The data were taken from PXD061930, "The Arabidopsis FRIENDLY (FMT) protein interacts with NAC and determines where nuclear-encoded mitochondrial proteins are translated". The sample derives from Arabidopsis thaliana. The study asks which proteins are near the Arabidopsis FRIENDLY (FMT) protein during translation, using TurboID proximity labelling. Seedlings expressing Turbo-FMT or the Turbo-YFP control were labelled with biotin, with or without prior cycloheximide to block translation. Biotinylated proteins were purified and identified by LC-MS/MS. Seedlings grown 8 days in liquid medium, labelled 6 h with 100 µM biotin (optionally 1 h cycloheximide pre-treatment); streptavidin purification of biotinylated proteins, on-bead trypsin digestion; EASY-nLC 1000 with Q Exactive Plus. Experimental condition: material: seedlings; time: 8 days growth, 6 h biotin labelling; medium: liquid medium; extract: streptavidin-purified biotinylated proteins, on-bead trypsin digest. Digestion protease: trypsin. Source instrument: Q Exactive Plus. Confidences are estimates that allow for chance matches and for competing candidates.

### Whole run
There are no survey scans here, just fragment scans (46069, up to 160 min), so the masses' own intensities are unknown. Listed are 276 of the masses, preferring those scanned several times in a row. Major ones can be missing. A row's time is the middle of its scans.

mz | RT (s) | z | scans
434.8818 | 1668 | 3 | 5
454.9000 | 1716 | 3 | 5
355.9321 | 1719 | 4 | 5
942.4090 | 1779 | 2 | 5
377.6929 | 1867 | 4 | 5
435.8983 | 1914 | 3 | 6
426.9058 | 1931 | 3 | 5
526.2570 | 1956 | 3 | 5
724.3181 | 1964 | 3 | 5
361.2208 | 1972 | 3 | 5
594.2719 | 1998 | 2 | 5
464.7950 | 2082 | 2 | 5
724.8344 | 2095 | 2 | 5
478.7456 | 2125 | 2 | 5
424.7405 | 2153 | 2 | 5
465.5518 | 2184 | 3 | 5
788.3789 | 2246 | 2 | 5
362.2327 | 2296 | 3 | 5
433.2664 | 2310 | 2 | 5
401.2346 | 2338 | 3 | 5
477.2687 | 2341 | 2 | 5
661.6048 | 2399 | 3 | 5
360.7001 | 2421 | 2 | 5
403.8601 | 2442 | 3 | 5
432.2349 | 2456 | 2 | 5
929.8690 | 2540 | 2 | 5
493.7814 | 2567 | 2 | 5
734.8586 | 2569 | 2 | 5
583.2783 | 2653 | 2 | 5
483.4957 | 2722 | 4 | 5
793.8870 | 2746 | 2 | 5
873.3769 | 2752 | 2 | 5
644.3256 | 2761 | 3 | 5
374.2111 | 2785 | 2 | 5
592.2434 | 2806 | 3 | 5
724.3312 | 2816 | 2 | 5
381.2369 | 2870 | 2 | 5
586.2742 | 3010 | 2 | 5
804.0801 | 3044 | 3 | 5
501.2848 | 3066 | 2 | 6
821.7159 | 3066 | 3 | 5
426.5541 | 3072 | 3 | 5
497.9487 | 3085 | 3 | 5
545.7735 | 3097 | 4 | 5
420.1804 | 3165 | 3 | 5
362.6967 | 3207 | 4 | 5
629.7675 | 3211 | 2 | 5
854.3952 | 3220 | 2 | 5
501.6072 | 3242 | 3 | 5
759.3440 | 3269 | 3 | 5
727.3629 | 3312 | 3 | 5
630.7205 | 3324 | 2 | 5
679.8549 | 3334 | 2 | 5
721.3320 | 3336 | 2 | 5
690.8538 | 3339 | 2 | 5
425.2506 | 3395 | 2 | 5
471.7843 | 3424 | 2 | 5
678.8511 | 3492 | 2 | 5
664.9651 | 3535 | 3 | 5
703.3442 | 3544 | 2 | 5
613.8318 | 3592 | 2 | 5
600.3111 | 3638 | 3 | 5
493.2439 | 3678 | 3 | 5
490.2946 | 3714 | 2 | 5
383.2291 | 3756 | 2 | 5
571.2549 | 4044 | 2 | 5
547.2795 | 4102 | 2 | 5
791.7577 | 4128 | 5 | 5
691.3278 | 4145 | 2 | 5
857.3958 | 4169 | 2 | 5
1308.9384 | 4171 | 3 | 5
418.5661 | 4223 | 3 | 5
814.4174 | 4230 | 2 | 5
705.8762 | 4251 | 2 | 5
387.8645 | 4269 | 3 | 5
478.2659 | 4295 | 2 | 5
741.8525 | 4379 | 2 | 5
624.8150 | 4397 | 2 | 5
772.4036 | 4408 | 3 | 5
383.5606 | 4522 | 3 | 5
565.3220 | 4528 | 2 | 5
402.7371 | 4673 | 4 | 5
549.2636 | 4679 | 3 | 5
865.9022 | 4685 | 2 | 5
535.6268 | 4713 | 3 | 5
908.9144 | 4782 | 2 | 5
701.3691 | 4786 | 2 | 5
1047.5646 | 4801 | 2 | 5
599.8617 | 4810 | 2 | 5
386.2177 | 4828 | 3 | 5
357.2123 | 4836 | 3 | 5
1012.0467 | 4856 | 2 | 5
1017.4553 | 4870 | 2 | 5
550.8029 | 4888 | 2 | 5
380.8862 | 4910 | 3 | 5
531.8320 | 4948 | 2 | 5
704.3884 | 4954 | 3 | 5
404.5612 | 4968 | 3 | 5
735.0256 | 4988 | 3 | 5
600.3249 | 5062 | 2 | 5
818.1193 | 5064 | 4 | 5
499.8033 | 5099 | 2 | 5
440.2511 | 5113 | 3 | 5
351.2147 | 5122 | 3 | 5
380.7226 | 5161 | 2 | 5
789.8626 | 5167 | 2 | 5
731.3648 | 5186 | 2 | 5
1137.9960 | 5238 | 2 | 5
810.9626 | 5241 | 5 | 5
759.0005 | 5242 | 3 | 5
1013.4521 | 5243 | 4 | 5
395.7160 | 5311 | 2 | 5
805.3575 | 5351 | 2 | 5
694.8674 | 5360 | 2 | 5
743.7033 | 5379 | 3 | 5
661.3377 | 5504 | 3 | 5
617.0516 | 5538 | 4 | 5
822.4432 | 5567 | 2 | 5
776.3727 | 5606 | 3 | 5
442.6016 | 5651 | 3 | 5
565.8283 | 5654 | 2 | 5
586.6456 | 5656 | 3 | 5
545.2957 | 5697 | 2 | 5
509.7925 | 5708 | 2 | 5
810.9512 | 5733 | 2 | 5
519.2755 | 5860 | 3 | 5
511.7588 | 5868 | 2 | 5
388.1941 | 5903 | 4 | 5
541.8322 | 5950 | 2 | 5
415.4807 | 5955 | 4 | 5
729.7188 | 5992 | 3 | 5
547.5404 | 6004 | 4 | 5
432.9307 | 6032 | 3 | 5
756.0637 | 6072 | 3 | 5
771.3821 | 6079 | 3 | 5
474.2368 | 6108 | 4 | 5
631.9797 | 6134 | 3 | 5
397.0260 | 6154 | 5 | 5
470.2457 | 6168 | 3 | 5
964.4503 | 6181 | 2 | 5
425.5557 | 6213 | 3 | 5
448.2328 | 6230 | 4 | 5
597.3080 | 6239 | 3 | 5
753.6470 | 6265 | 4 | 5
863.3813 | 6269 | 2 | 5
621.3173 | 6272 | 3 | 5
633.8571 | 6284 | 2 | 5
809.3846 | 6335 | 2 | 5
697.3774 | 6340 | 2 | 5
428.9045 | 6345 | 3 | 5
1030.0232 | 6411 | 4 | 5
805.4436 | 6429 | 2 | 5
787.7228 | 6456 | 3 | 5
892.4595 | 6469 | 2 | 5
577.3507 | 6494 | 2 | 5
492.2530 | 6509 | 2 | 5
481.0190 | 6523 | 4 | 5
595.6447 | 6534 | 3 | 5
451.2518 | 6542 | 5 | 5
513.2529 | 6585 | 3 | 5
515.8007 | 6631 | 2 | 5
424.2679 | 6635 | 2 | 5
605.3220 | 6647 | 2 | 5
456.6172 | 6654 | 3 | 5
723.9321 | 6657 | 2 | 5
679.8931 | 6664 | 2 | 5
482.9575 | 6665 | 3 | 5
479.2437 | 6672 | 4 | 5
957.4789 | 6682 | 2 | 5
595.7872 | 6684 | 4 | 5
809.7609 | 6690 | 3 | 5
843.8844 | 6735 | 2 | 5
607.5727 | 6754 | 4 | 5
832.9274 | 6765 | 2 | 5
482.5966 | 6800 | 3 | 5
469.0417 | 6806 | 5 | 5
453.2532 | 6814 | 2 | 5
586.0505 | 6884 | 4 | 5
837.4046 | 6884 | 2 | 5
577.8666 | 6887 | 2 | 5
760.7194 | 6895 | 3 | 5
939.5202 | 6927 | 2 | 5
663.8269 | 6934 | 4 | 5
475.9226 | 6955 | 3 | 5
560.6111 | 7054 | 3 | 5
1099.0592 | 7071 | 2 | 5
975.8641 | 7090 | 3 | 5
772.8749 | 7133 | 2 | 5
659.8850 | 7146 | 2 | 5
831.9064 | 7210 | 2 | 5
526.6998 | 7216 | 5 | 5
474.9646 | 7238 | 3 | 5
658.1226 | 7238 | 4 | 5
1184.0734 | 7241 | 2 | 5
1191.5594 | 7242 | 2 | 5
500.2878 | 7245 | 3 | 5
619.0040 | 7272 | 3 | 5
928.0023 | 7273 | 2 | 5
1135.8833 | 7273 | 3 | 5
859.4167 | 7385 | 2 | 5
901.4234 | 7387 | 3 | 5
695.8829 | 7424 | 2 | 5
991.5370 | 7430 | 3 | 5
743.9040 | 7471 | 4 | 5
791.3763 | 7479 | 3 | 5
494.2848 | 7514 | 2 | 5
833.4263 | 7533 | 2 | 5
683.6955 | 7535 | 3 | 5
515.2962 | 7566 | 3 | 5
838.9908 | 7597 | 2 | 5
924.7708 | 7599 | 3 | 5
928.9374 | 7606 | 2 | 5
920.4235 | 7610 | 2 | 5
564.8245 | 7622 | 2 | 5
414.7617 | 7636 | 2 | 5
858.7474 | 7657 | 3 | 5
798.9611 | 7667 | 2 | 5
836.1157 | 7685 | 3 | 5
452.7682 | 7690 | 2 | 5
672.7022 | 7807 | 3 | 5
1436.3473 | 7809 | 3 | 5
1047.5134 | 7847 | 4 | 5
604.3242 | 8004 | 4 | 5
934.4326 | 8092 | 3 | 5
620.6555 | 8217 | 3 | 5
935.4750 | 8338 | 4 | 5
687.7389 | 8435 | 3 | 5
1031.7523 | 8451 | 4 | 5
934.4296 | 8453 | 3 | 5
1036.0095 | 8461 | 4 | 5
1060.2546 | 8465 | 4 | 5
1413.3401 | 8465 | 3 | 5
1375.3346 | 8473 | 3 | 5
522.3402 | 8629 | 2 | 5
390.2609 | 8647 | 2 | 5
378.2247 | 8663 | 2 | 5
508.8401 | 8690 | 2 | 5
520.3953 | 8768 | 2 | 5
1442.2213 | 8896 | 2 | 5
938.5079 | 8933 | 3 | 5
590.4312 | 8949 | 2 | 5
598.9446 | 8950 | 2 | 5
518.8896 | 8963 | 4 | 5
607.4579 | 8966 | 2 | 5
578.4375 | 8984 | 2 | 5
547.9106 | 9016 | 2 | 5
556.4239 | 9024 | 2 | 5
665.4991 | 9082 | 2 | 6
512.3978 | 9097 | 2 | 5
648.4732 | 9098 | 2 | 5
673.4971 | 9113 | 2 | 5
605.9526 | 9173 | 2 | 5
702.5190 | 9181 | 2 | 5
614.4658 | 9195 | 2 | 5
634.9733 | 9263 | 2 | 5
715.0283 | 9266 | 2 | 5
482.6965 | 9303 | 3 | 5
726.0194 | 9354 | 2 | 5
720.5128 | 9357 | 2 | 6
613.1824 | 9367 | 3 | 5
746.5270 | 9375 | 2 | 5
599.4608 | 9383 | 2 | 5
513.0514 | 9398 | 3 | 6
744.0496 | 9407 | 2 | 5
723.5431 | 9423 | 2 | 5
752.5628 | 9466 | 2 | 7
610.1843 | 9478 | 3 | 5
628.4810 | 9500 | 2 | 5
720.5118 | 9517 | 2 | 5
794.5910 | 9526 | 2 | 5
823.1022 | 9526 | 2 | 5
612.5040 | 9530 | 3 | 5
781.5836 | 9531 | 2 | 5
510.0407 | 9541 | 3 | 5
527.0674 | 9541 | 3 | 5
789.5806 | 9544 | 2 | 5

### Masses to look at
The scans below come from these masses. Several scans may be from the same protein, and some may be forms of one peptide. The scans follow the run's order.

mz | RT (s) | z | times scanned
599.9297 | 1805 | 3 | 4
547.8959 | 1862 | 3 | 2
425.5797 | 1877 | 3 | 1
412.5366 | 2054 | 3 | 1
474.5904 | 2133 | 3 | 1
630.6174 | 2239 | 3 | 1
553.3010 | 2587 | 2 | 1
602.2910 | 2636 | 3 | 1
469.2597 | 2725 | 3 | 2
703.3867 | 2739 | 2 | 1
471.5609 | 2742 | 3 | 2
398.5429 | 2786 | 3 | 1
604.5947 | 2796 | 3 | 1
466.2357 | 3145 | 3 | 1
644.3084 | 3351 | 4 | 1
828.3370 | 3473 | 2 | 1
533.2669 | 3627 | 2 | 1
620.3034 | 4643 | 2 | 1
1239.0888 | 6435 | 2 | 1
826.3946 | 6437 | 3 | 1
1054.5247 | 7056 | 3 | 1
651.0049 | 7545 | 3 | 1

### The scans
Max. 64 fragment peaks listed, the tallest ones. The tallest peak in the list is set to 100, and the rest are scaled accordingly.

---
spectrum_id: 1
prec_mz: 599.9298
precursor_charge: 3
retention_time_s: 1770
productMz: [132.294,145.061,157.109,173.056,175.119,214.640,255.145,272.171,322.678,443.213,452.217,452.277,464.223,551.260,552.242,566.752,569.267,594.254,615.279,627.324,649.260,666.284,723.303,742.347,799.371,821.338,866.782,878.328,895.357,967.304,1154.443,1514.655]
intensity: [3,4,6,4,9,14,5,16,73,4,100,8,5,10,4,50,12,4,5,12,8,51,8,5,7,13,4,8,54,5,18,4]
Sequence: RGSYSN(deam)GGDSGDSERPR (confidence 99%)
Source protein: RGG repeats nuclear RNA binding protein B (RGGB, O23593)
Peaks accounted for:
y1 175.119
y2 272.171
y3(2+) 214.640
y5(2+) 322.678
y8(2+) 452.217
y11(2+) 566.752
y16(2+) 821.338
b4 464.223
b5 551.260
b6 666.284
b7 723.303
b9 895.357
b12 1154.443
y1-H2O 157.109
y2-NH3 255.145
y5-NH3 627.324
y6-NH3 742.347
y7-NH3 799.371
y8-H2O(2+) 443.213
b6-NH3 649.260
b9-NH3 878.328
parent-NH3(3+) 594.254
GS internal 145.061
N(deam)G internal 173.056

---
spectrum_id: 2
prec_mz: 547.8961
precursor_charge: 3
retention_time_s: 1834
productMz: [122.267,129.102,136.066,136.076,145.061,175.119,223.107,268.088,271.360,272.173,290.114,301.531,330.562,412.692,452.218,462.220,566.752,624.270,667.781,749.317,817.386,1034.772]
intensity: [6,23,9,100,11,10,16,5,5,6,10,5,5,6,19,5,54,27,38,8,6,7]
Compared with scan 1, the neutral mass is about 156.10 Da lighter. Shared peaks include that scan's y1, y2, y8(2+) and y11(2+).
Sequence: GSYSN(deam)GGDSGDSERPR (confidence 90%)
Source protein: RGG repeats nuclear RNA binding protein B (RGGB, O23593)
Peaks accounted for:
y1 175.119
y2 272.173
y8(2+) 452.218
y11(2+) 566.752
y12(2+) 624.270
y13(2+) 667.781
y14(2+) 749.317
b2 145.061
b3-H2O 290.114
imm Y 136.076

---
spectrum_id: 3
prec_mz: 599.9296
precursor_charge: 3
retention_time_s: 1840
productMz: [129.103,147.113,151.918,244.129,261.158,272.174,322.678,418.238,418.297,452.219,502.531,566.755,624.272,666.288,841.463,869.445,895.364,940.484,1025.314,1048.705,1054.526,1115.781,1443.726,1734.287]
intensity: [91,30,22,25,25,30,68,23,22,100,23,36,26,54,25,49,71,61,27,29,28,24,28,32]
The same precursor as scan 1. Recurring here: scan 1's b6, b9, y2, y5(2+), y8(2+) and y11(2+).
Sequence: RGSYSN(deam)GGDSGDSERPR (confidence 90%)
Source protein: RGG repeats nuclear RNA binding protein B (RGGB, O23593)
Peaks accounted for:
y2 272.174
y5(2+) 322.678
y8(2+) 452.219
y11(2+) 566.755
y12(2+) 624.272
b6 666.288
b9 895.364

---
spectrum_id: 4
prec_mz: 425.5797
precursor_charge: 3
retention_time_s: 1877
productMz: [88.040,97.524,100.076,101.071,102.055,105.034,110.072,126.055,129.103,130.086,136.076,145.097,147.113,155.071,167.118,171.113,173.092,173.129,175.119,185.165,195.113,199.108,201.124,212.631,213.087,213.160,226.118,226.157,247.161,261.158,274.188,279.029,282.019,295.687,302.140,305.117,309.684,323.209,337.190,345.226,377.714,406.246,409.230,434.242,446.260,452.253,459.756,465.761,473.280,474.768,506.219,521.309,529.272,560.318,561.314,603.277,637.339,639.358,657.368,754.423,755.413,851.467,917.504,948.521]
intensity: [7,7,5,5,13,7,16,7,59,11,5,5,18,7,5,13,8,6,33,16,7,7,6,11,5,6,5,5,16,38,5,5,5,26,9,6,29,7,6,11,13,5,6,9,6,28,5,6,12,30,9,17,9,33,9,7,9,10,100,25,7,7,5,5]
Sequence: PTKPPPPSQAVR (confidence 99%)
Source protein: RGG repeats nuclear RNA binding protein B (RGGB, O23593)
Peaks accounted for:
y1 175.119
y2 274.188
y3 345.226
y4 473.280
y5 560.318
y6 657.368
y7 754.423
y7(2+) 377.714
y8 851.467
y9 948.521
y9(2+) 474.768
b2 199.108
b4(2+) 212.631
b5 521.309
b5(2+) 261.158
b6(2+) 309.684
b9(2+) 465.761
y6-H2O 639.358
b4-H2O 406.246
a2 171.113
PP-CO internal 167.118
PP internal 195.113
KP internal 226.157
KPP internal 323.209
imm Q 101.071

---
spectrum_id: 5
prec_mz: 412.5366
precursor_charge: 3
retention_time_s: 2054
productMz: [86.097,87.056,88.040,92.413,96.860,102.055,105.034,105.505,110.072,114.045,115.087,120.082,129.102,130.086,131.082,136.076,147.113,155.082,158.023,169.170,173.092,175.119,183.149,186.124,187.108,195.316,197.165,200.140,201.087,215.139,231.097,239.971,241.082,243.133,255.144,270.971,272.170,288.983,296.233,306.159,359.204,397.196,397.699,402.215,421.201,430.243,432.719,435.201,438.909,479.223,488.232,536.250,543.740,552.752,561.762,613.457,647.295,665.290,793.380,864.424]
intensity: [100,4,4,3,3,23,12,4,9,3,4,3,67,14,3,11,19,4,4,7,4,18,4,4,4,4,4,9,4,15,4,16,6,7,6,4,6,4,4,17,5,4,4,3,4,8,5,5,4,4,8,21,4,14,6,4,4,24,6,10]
Sequence: IEEAKETEMR (confidence 99%)
Source protein: Protein WEAK CHLOROPLAST MOVEMENT UNDER BLUE LIGHT 1 (WEB1, O48724)
Peaks accounted for:
y1 175.119
y2 306.159
y3 435.201
y4 536.250
y5 665.290
y6 793.380
y6(2+) 397.196
y7 864.424
y7(2+) 432.719
y9(2+) 561.762
b2 243.133
y8-H2O(2+) 488.232
y9-H2O(2+) 552.752
a2 215.139
EA-CO internal 173.092
AK internal 200.140
EA internal 201.087
ET internal 231.097
imm L/I 86.097
imm E 102.055
y6(2+) 13C 397.699

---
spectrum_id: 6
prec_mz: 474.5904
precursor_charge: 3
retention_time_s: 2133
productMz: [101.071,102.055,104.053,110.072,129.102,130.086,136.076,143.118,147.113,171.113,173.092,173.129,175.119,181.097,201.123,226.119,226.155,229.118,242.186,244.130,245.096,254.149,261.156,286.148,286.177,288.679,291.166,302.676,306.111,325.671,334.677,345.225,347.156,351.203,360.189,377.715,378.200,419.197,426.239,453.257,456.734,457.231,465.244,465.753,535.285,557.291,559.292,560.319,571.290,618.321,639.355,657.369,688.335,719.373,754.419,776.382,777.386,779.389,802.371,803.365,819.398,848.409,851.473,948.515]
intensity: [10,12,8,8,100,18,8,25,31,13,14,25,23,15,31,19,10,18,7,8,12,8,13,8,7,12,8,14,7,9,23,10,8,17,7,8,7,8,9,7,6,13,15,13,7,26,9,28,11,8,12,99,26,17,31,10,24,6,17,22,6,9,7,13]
Relative to scan 4, this peptide measures about 147.03 Da heavier. Recurring here: that scan's y1, y3, y5, y6, y7, y7(2+), y8 and y9. Moved by the same mass, divided by the ion's charge: that scan's b4(2+) to 286.148 (b5(2+) here), b5(2+) to 334.677 (b6(2+) here).
Sequence: M(ox)PTKPPPPSQAVR (confidence 99%)
Source protein: RGG repeats nuclear RNA binding protein B (RGGB, O23593)
Peaks accounted for:
y1 175.119
y3 345.225
y5 560.319
y6 657.369
y7 754.419
y7(2+) 377.715
y8 851.473
y8(2+) 426.239
y9 948.515
b2 245.096
b5 571.290
b5(2+) 286.148
b6(2+) 334.677
y6-H2O 639.355
b2-CH4SO 181.097
b6-H2O(2+) 325.671
parent-CH4SO(3+) 453.257
imm Q 101.071
imm M 104.053

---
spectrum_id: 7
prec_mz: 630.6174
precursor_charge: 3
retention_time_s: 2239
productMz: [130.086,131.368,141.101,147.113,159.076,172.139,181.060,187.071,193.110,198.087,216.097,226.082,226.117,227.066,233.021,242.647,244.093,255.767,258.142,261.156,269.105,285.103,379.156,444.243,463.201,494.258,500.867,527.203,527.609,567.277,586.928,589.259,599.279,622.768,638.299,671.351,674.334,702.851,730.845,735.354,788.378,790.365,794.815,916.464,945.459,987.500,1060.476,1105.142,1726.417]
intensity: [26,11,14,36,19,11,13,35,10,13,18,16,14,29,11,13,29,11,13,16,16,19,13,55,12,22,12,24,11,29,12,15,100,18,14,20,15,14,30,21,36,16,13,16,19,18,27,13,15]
Sequence: QDGEGEATDAKNETPAEK (confidence 90%)
Source protein: RGG repeats nuclear RNA binding protein B (RGGB, O23593)
Peaks accounted for:
y1 147.113
y4 444.243
y6 674.334
y7 788.378
y8 916.464
y9 987.500
y9(2+) 494.258
y14(2+) 730.845
b2 244.093
y1-NH3 130.086
y2-H2O 258.142
b2-H2O 226.082
b2-NH3 227.066
a2 216.097

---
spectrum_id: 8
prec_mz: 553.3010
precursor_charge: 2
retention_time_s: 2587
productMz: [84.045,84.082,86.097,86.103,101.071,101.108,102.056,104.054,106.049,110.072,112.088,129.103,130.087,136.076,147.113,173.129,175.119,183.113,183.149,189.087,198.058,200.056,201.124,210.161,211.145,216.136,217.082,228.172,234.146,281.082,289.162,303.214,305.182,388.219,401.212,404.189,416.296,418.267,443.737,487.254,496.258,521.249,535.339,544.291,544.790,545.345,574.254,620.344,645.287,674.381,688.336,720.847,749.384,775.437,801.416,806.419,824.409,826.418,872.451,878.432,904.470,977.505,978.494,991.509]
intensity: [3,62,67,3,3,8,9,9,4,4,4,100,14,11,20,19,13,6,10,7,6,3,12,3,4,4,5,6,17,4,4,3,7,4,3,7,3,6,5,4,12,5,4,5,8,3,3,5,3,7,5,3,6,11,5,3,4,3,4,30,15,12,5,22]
Sequence: KVEEAMLASK (confidence 99%)
Source protein: Protein WEAK CHLOROPLAST MOVEMENT UNDER BLUE LIGHT 1 (WEB1, O48724)
Peaks accounted for:
y1 147.113
y2 234.146
y3 305.182
y4 418.267
y6 620.344
y7 749.384
y8 878.432
y9 977.505
b2 228.172
b6 688.336
b7 801.416
b7(2+) 401.212
b8 872.451
y1-H2O 129.103
y1-NH3 130.087
y2-H2O 216.136
b2-H2O 210.161
b2-NH3 211.145
a1 101.108
parent-H2O(2+) 544.291
parent-NH3(2+) 544.790
imm E-H2O 84.045
imm K-NH3 84.082
imm L/I 86.097
imm E 102.056
imm M 104.054

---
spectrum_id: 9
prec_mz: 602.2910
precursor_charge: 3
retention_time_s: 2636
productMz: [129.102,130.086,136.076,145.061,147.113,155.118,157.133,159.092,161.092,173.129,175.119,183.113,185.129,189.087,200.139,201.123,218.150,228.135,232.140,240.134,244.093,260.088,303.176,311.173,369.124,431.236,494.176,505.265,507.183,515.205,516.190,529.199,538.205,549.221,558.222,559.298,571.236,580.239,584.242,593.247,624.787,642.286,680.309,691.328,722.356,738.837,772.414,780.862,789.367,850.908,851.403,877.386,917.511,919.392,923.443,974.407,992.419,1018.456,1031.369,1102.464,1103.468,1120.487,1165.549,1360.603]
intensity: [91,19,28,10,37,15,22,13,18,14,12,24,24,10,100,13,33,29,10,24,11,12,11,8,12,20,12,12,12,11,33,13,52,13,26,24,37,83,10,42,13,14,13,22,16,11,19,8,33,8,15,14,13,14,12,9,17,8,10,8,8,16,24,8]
Sequence: NLTVEKQDGEGEATDAK (confidence 99%)
Source protein: RGG repeats nuclear RNA binding protein B (RGGB, O23593)
Peaks accounted for:
y1 147.113
y2 218.150
y5 505.265
y7 691.328
y9 877.386
y10 992.419
y11 1120.487
y12(2+) 624.787
y14(2+) 738.837
y15(2+) 789.367
b2 228.135
y1-H2O 129.102
y1-NH3 130.086
y2-NH3 201.123
y10-H2O 974.407
y11-H2O 1102.464
y13-NH3 1360.603
y13-H2O(2+) 680.309
y15-NH3(2+) 780.862
b3-H2O 311.173
b12-NH3(2+) 642.286
a2 200.139
GEG internal 244.093
y11-H2O 13C 1103.468

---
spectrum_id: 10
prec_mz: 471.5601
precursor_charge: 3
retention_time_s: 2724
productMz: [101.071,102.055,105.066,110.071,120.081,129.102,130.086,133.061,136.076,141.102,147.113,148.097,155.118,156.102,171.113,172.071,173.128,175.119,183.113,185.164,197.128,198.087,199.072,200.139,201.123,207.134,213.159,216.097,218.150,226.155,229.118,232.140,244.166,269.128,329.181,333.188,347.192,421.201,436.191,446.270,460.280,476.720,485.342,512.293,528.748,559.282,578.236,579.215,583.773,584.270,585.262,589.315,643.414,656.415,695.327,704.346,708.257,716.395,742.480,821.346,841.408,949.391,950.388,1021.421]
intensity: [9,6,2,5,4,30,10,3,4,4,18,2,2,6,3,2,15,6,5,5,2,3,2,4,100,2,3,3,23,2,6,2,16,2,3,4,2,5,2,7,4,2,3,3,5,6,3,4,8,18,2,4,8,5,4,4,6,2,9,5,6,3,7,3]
Sequence: DIQSQHDELEAK (confidence 99%)
Source protein: Nucleosome assembly protein 1;1 (NAP1;1, Q9SZI2)
Peaks accounted for:
y1 147.113
y2 218.150
y3 347.192
y4 460.280
y5 589.315
y6 704.346
y7 841.408
y7(2+) 421.201
y9(2+) 528.748
b2 229.118
y1-H2O 129.102
y1-NH3 130.086
y2-H2O 200.139
y8-NH3(2+) 476.720
y10-H2O(2+) 583.773
y10-NH3(2+) 584.270
a2 201.123
a3 329.181
QS-H2O internal 198.087
QS internal 216.097
imm Q 101.071
imm E 102.055
imm H 110.071

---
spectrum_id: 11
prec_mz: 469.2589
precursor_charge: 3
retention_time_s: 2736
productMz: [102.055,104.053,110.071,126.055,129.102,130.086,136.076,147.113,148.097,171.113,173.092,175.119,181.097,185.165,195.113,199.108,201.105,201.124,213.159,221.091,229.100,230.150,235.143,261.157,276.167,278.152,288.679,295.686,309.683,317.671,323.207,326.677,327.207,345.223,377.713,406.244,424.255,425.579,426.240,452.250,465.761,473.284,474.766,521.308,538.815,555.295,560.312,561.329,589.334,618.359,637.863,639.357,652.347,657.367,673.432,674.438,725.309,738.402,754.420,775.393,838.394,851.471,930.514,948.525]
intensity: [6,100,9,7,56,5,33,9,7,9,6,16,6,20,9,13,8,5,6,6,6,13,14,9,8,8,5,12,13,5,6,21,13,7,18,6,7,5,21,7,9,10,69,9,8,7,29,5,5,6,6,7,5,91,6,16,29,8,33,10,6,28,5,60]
Against scan 6, the neutral mass is about 15.99 Da lighter. Shared peaks include scan 6's y3, y5, y6, y7, y7(2+), y8, y8(2+) and y9. Shifted by that mass, divided by the ion's charge: scan 6's b2 to 229.100, b5 to 555.295, b5(2+) to 278.152, b6(2+) to 326.677.
Sequence: MPTKPPPPSQAVR (confidence 99%)
Source protein: RGG repeats nuclear RNA binding protein B (RGGB, O23593)
Peaks accounted for:
y1 175.119
y3 345.223
y4 473.284
y5 560.312
y6 657.367
y7 754.420
y7(2+) 377.713
y8 851.471
y8(2+) 426.240
y9 948.525
y9(2+) 474.766
y10(2+) 538.815
y11(2+) 589.334
y12(2+) 637.863
y12(3+) 425.579
b2 229.100
b5 555.295
b5(2+) 278.152
b6 652.347
b6(2+) 326.677
y6-H2O 639.357
y9-H2O 930.514
y9-H2O(2+) 465.761
b6-H2O(2+) 317.671
a2 201.105
AV internal 171.113
PT-H2O internal 181.097
PP internal 195.113
PT internal 199.108
TK internal 230.150
KPP internal 323.207
PTKP internal 424.255
PTKPP internal 521.308
PTKPPP internal 618.359
imm M 104.053

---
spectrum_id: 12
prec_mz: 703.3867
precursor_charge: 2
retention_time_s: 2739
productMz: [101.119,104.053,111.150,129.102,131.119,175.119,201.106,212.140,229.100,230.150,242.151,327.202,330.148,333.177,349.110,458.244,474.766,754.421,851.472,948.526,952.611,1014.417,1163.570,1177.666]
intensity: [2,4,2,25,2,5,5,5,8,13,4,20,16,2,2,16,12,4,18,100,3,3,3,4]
Same neutral mass as scan 11, at another charge and at about the same time. Recurring here: scan 11's b2, y1, y7, y8, y9 and y9(2+).
Sequence: MPTKPPPPSQAVR (confidence 99%)
Source protein: RGG repeats nuclear RNA binding protein B (RGGB, O23593)
Peaks accounted for:
y1 175.119
y7 754.421
y8 851.472
y9 948.526
y9(2+) 474.766
y11 1177.666
b2 229.100
b3 330.148
b4 458.244
a2 201.106
TK-H2O internal 212.140
TK internal 230.150
PTK internal 327.202
imm M 104.053

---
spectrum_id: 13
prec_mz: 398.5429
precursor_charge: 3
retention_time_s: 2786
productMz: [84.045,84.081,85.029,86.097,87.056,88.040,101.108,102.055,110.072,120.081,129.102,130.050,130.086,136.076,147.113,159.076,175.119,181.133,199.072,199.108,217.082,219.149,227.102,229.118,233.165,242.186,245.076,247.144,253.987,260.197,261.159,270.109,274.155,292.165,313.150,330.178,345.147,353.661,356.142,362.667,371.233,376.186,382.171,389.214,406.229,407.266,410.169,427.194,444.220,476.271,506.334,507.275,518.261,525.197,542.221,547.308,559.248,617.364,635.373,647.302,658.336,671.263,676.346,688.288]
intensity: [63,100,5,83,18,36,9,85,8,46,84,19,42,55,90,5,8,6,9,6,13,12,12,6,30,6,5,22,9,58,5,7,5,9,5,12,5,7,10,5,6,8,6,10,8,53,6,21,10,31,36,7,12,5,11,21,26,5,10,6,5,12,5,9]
Sequence: KSNNDEVFIK (confidence 99%)
Source protein: RGG repeats nuclear RNA binding protein B (RGGB, O23593)
Peaks accounted for:
y1 147.113
y2 260.197
y3 407.266
y4 506.334
y5 635.373
b3 330.178
b4 444.220
b5 559.248
b6 688.288
y1-H2O 129.102
y1-NH3 130.086
y2-H2O 242.186
y5-H2O 617.364
b2-NH3 199.108
b3-NH3 313.150
b4-NH3 427.194
b5-NH3 542.221
b6-NH3 671.263
a1 101.108
DE-CO internal 217.082
VF-CO internal 219.149
EV internal 229.118
FI-CO internal 233.165
DE internal 245.076
VF internal 247.144
FI internal 261.159
EVF internal 376.186
imm E-H2O 84.045
imm K-NH3 84.081
imm L/I 86.097
imm N 87.056
imm D 88.040
imm E 102.055
imm F 120.081
Looks chimeric with: KYPEEASELK, charge 3, m/z 398.54; its peaks: b2 292.165, y4 476.271, b4 518.261, y5 547.308, b5 647.302

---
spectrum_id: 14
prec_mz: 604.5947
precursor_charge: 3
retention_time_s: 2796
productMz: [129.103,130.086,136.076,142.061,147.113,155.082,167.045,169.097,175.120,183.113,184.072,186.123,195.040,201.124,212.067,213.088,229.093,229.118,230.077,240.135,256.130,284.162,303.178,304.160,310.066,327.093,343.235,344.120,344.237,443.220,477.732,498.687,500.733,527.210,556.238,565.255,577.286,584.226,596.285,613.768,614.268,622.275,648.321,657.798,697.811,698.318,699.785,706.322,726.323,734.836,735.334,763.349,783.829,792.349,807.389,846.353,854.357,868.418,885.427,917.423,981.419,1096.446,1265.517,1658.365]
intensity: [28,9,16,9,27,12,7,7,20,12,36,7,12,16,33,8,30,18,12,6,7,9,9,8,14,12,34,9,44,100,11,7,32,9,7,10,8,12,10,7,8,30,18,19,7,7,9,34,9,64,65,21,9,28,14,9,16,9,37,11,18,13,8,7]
Sequence: NNDGPANEN(deam)GYGGGYRR (confidence 99%)
Source protein: RGG repeats nuclear RNA binding protein B (RGGB, O23593)
Peaks accounted for:
y1 175.120
y8 885.427
y8(2+) 443.220
y9(2+) 500.733
y10(2+) 565.255
y11(2+) 622.275
y12(2+) 657.798
y13(2+) 706.322
y14(2+) 734.836
y15(2+) 792.349
b2 229.093
b3 344.120
y6-NH3 648.321
y11-NH3(2+) 613.768
y13-NH3(2+) 697.811
y14-NH3(2+) 726.323
y15-NH3(2+) 783.829
b2-NH3 212.067
b3-NH3 327.093
GP internal 155.082
PA internal 169.097
ND internal 230.077
PANEN(deam) internal 527.210
imm Y 136.076
y11-NH3(2+) 13C 614.268
y13-NH3(2+) 13C 698.318
y14(2+) 13C 735.334

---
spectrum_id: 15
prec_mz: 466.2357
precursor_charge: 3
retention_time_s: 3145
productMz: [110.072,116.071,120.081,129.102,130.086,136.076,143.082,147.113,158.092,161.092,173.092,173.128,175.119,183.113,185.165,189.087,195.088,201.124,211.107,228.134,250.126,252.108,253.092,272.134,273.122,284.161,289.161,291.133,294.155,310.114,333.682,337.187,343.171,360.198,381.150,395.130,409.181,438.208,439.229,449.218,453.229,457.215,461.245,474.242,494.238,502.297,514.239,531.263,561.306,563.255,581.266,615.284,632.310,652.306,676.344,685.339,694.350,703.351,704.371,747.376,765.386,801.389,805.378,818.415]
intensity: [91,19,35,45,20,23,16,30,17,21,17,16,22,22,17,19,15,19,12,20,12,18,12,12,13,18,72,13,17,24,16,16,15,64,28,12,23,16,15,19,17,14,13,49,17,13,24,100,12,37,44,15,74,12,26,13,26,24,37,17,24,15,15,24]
Sequence: GGHELSLATGNAGGR (confidence 99%)
Source protein: Superoxide dismutase [Cu-Zn] 1 (CSD1, P24704)
Peaks accounted for:
y1 175.119
y3 289.161
y4 360.198
y5 474.242
y6 531.263
y7 632.310
y8 703.351
b3 252.108
b4 381.150
b5 494.238
b6 581.266
b6(2+) 291.133
b7 694.350
b8 765.386
y1-NH3 158.092
y3-NH3 272.134
y4-NH3 343.171
y5-NH3 457.215
y6-NH3 514.239
y7-NH3 615.284
y8-H2O 685.339
b6-H2O 563.255
b7-H2O 676.344
b8-H2O 747.376
b10-H2O(2+) 453.229
AT internal 173.092
LS-CO internal 173.128
LS-H2O internal 183.113
GH internal 195.088
LS internal 201.124
imm H 110.072

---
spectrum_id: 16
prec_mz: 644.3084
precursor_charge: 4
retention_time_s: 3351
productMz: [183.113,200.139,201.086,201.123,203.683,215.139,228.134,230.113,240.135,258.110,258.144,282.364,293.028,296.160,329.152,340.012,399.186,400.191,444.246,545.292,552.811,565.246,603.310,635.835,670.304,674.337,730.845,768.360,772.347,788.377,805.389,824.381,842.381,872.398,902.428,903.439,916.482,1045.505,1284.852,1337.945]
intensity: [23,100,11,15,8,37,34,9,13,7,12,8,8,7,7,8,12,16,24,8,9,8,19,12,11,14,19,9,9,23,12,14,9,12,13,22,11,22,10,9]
Relative to scan 7, this peptide measures about 684.37 Da heavier. Recurring here: scan 7's y4, y6, y7, y8 and y14(2+).
Sequence: NLTVEKQDGEGEATDAKNETPAEK (confidence 90%)
Source protein: RGG repeats nuclear RNA binding protein B (RGGB, O23593)
Peaks accounted for:
y4 444.246
y5 545.292
y6 674.337
y7 788.377
y8 916.482
y14(2+) 730.845
b2 228.134
y2-H2O 258.144
y17-H2O(2+) 872.398
a2 200.139
TV-H2O internal 183.113
EA internal 201.086
TV internal 201.123
LT internal 215.139
GEA internal 258.110
ETPA internal 399.186

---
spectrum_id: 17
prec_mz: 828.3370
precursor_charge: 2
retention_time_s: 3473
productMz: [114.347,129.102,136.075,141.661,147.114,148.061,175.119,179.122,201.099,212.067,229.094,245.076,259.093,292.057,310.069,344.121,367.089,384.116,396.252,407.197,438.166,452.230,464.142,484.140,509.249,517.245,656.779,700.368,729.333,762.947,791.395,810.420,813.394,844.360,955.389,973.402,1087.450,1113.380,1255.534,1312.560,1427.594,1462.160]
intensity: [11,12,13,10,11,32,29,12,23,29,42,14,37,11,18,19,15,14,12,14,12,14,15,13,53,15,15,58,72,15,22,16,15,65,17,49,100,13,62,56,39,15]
Relative to scan 14, this peptide measures about 156.10 Da lighter. Recurring here: that scan's b2, b3 and y1. Moved by the same mass, divided by the ion's charge: scan 14's y8 to 729.333 (y7 here), y14(2+) to 656.779 (y13(2+) here).
Sequence: NNDGPANEN(deam)GYGGGYR (confidence 99%)
Source protein: RGG repeats nuclear RNA binding protein B (RGGB, O23593)
Peaks accounted for:
y1 175.119
y4 452.230
y5 509.249
y7 729.333
y8 844.360
y9 973.402
y10 1087.450
y12 1255.534
y13 1312.560
y13(2+) 656.779
y14 1427.594
b2 229.094
b3 344.121
y9-H2O 955.389
b2-NH3 212.067
b4-NH3 384.116
a2 201.099
EN(deam) internal 245.076
imm Y 136.075

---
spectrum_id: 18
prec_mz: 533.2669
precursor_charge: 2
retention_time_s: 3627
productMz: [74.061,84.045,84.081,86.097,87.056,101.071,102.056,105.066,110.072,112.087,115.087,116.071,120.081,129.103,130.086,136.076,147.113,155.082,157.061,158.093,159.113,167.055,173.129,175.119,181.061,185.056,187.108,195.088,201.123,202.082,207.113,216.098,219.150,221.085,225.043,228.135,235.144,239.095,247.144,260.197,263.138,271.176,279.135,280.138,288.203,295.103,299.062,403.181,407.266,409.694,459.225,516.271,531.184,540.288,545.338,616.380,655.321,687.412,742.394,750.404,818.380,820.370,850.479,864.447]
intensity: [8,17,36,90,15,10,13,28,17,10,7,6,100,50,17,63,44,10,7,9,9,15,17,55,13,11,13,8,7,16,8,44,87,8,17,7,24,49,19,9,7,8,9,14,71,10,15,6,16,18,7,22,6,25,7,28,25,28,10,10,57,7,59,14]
Against scan 13, the neutral mass is about 128.09 Da lighter. Recurring here: scan 13's y1, y2 and y3.
Sequence: SNNDEVFIK (confidence 98%)
Source protein: RGG repeats nuclear RNA binding protein B (RGGB, O23593)
Peaks accounted for:
y1 147.113
y2 260.197
y3 407.266
y6 750.404
y7 864.447
b2 202.082
y1-H2O 129.103
y1-NH3 130.086
b2-NH3 185.056
imm E-H2O 84.045
imm K-NH3 84.081
imm L/I 86.097
imm N 87.056
imm E 102.056
imm F 120.081
Looks chimeric with: SQYAATGVLR, charge 2, m/z 533.29; its peaks: y1 175.119, b2 216.098, y2 288.203, y5 545.338, y6 616.380, y7 687.412, y8 850.479

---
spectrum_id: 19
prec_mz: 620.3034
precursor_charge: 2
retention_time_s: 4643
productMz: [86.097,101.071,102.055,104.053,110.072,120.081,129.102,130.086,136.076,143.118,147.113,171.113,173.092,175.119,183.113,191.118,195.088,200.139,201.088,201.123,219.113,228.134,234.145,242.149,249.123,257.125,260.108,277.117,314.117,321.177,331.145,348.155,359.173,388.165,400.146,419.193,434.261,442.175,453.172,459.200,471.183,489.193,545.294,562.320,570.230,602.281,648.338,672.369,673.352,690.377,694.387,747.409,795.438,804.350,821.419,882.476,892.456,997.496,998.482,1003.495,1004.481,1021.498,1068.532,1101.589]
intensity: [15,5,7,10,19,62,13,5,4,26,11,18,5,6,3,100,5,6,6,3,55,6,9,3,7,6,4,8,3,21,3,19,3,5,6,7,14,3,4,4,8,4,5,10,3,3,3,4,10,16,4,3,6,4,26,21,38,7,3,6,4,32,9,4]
Sequence: AFEAMQQLSSK (confidence 99%)
Source protein: RGG repeats nuclear RNA binding protein B (RGGB, O23593)
Peaks accounted for:
y1 147.113
y2 234.145
y3 321.177
y4 434.261
y5 562.320
y6 690.377
y7 821.419
y8 892.456
y9 1021.498
b2 219.113
b3 348.155
b4 419.193
y1-H2O 129.102
y1-NH3 130.086
y5-NH3 545.294
y6-H2O 672.369
y6-NH3 673.352
y9-H2O 1003.495
y9-NH3 1004.481
a2 191.118
EA-CO internal 173.092
LS-H2O internal 183.113
EA internal 201.088
LS internal 201.123
QL internal 242.149
FE-CO internal 249.123
QQ internal 257.125
MQ internal 260.108
FE internal 277.117
AMQ internal 331.145
MQQ internal 388.165
AMQQ internal 459.200
imm L/I 86.097
imm Q 101.071
imm E 102.055
imm M 104.053
imm F 120.081

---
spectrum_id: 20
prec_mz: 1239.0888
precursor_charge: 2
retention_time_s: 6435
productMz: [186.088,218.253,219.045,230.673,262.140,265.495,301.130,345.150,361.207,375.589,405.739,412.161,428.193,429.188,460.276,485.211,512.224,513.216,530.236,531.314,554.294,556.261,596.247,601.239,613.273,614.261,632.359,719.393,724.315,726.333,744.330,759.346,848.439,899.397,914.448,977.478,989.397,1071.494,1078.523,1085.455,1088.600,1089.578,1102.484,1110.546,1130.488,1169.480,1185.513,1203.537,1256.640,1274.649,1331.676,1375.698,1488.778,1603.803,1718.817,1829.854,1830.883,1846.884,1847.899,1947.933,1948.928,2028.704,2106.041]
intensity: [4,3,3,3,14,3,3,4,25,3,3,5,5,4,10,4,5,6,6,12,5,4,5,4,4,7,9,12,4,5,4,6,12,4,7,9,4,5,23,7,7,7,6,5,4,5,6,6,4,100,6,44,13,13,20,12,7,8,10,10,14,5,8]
Sequence: ANWGTTQDDITPVTEESTAVVDK (confidence 99%)
Source protein: RGG repeats nuclear RNA binding protein B (RGGB, O23593)
Peaks accounted for:
y2 262.140
y3 361.207
y4 460.276
y5 531.314
y6 632.359
y7 719.393
y8 848.439
y9 977.478
y10 1078.523
y12 1274.649
y13 1375.698
y14 1488.778
y15 1603.803
y16 1718.817
y17 1846.884
y18 1947.933
y20 2106.041
b2 186.088
b4 429.188
b5 530.236
b7 759.346
b9 989.397
b10 1102.484
b11 1203.537
y12-H2O 1256.640
y17-NH3 1829.854
b4-NH3 412.161
b5-H2O 512.224
b5-NH3 513.216
b6-H2O 613.273
b6-NH3 614.261
b10-NH3 1085.455
b11-H2O 1185.513
NW internal 301.130
PVTEE internal 556.261
y17 13C 1847.899
y18 13C 1948.928

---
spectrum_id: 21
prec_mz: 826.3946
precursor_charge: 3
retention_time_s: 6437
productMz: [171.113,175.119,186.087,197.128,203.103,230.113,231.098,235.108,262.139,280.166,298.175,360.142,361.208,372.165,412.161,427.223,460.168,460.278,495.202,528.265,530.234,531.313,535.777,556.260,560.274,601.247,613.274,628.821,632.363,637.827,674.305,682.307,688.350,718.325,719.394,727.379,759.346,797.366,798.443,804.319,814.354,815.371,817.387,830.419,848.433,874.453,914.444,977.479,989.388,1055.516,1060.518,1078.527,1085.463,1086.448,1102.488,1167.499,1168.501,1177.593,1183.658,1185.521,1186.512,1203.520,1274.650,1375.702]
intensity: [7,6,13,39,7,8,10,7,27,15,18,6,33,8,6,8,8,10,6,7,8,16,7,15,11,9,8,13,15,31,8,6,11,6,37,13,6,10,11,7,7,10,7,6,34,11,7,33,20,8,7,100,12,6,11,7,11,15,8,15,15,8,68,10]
The same neutral mass as scan 20, in a different charge state and at about the same time. Recurring here: scan 20's y5, y6, y7, y8, y9, y10, y12 and y13.
Sequence: ANWGTTQDDITPVTEESTAVVDK (confidence 99%)
Source protein: RGG repeats nuclear RNA binding protein B (RGGB, O23593)
Peaks accounted for:
y2 262.139
y3 361.208
y4 460.278
y5 531.313
y6 632.363
y7 719.394
y8 848.433
y9 977.479
y10 1078.527
y11 1177.593
y12 1274.650
y12(2+) 637.827
y13 1375.702
y13(2+) 688.350
b2 186.087
b3 372.165
b5 530.234
b7 759.346
b9 989.388
b10 1102.488
b11 1203.520
y8-H2O 830.419
y10-H2O 1060.518
y12-H2O(2+) 628.821
b4-NH3 412.161
b6-H2O 613.274
b10-NH3 1085.463
b11-H2O 1185.521
b11-NH3 1186.512
AV internal 171.113
PV internal 197.128
TT internal 203.103
TQ internal 230.113
TE internal 231.098
TPV-H2O internal 280.166
TPV internal 298.175
TEE internal 360.142
TQDD internal 460.168
PVTEE internal 556.260

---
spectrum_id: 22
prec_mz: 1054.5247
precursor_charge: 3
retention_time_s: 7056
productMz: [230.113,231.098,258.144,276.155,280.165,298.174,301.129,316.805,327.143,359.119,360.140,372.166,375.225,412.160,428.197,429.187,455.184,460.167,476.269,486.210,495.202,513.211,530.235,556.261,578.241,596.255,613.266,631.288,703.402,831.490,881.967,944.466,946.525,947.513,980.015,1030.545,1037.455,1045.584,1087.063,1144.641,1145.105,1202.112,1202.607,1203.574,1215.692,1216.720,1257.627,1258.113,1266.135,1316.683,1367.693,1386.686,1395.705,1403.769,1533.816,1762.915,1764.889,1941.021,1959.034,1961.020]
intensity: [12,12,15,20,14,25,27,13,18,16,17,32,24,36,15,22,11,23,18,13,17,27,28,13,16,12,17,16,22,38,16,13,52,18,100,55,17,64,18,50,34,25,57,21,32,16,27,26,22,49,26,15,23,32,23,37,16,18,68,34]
Relative to scan 20, this peptide measures about 684.39 Da heavier. The peaks in common include that scan's b4 and b5. Shifted by that mass: scan 20's y2 to 946.525 (y8 here), y3 to 1045.584 (y9 here), y4 to 1144.641 (y10 here), y5 to 1215.692 (y11 here), y7 to 1403.769 (y13 here).
Sequence: ANWGTTQDDITPVTEESTAVVDKNLTVEK (confidence 99%)
Source protein: RGG repeats nuclear RNA binding protein B (RGGB, O23593)
Peaks accounted for:
y2 276.155
y3 375.225
y4 476.269
y6 703.402
y7 831.490
y8 946.525
y9 1045.584
y10 1144.641
y11 1215.692
y13 1403.769
y16 1762.915
y16(2+) 881.967
y18 1959.034
y18(2+) 980.015
y19(2+) 1030.545
y20(2+) 1087.063
y22(2+) 1202.112
y23(2+) 1266.135
y24(2+) 1316.683
y26(2+) 1395.705
b3 372.166
b4 429.187
b5 530.235
b6 631.288
y2-H2O 258.144
y18-H2O 1941.021
y23-NH3(2+) 1257.627
y26-H2O(2+) 1386.686
b4-NH3 412.160
b5-NH3 513.211
b6-H2O 613.266
TQ internal 230.113
TE internal 231.098
TPV-H2O internal 280.165
TPV internal 298.174
NW internal 301.129
QDD internal 359.119
TEE internal 360.140
TQDD internal 460.167
PVTEE internal 556.261
y22(2+) 13C 1202.607

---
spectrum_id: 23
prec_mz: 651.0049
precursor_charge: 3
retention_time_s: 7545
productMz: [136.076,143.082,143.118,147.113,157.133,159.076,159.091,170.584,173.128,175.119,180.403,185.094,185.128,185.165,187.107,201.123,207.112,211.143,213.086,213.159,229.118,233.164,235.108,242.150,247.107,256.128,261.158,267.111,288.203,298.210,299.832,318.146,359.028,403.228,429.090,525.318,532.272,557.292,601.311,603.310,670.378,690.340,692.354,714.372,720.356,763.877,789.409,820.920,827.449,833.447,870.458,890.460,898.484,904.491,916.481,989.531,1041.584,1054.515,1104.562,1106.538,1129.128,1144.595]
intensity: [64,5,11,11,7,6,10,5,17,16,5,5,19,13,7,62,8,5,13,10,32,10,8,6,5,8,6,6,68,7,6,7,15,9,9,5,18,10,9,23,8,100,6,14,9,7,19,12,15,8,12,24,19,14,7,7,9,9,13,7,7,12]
Sequence: DIIDKEIAYTVSAEDIR (confidence 99%)
Source protein: hypothetical protein (AT9943_LOCUS12062, A0A7G2EQI7)
Peaks accounted for:
y1 175.119
y2 288.203
y3 403.228
y4 532.272
y5 603.310
y6 690.340
y7 789.409
y8 890.460
b2 229.118
b6 714.372
b7 827.449
b8 898.484
y10-H2O 1106.538
b10-H2O 1144.595
a2 201.123
IA-CO internal 157.133
SA internal 159.076
IA internal 185.128
VS internal 187.107
AY-CO internal 207.112
AY internal 235.108
imm Y 136.076

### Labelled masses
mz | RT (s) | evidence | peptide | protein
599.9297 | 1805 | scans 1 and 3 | RGSYSN(deam)GGDSGDSERPR | RGGB
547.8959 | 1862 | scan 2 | GSYSN(deam)GGDSGDSERPR | RGGB
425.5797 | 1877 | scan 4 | PTKPPPPSQAVR | RGGB
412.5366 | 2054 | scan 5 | IEEAKETEMR | WEB1
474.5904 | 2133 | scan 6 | M(ox)PTKPPPPSQAVR | RGGB
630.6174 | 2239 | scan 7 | QDGEGEATDAKNETPAEK | RGGB
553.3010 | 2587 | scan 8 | KVEEAMLASK | WEB1
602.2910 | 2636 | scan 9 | NLTVEKQDGEGEATDAK | RGGB
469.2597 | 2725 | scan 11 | MPTKPPPPSQAVR | RGGB
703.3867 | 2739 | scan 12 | MPTKPPPPSQAVR | RGGB
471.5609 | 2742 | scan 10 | DIQSQHDELEAK | NAP1;1
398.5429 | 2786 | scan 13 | KSNNDEVFIK | RGGB
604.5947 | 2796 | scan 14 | NNDGPANEN(deam)GYGGGYRR | RGGB
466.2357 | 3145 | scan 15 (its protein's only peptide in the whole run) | GGHELSLATGNAGGR | CSD1 (rests on one peptide)
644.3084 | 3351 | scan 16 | NLTVEKQDGEGEATDAKNETPAEK | RGGB
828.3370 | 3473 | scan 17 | NNDGPANEN(deam)GYGGGYR | RGGB
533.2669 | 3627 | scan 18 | SNNDEVFIK | RGGB
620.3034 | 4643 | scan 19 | AFEAMQQLSSK | RGGB
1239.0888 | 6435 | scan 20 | ANWGTTQDDITPVTEESTAVVDK | RGGB
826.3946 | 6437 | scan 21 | ANWGTTQDDITPVTEESTAVVDK | RGGB
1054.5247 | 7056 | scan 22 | ANWGTTQDDITPVTEESTAVVDKNLTVEK | RGGB
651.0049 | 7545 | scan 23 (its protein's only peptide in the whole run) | DIIDKEIAYTVSAEDIR | hypothetical protein (A0A7G2EQI7) (rests on one peptide)

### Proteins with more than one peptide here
- Scans 1, 2, 3, 4, 6, 7, 9, 11, 12, 13, 14, 16, 17, 18, 19, 20, 21 and 22: 14 peptides of RGG repeats nuclear RNA binding protein B (RGGB, O23593). These scans cover residues 40-52, 84-100, 121-137, 160-206 and 246-266 of its 360 residues.
- Scans 5 and 8: 2 peptides of Protein WEAK CHLOROPLAST MOVEMENT UNDER BLUE LIGHT 1 (WEB1, O48724). These scans cover residues 328-337 and 669-678 of its 807 residues.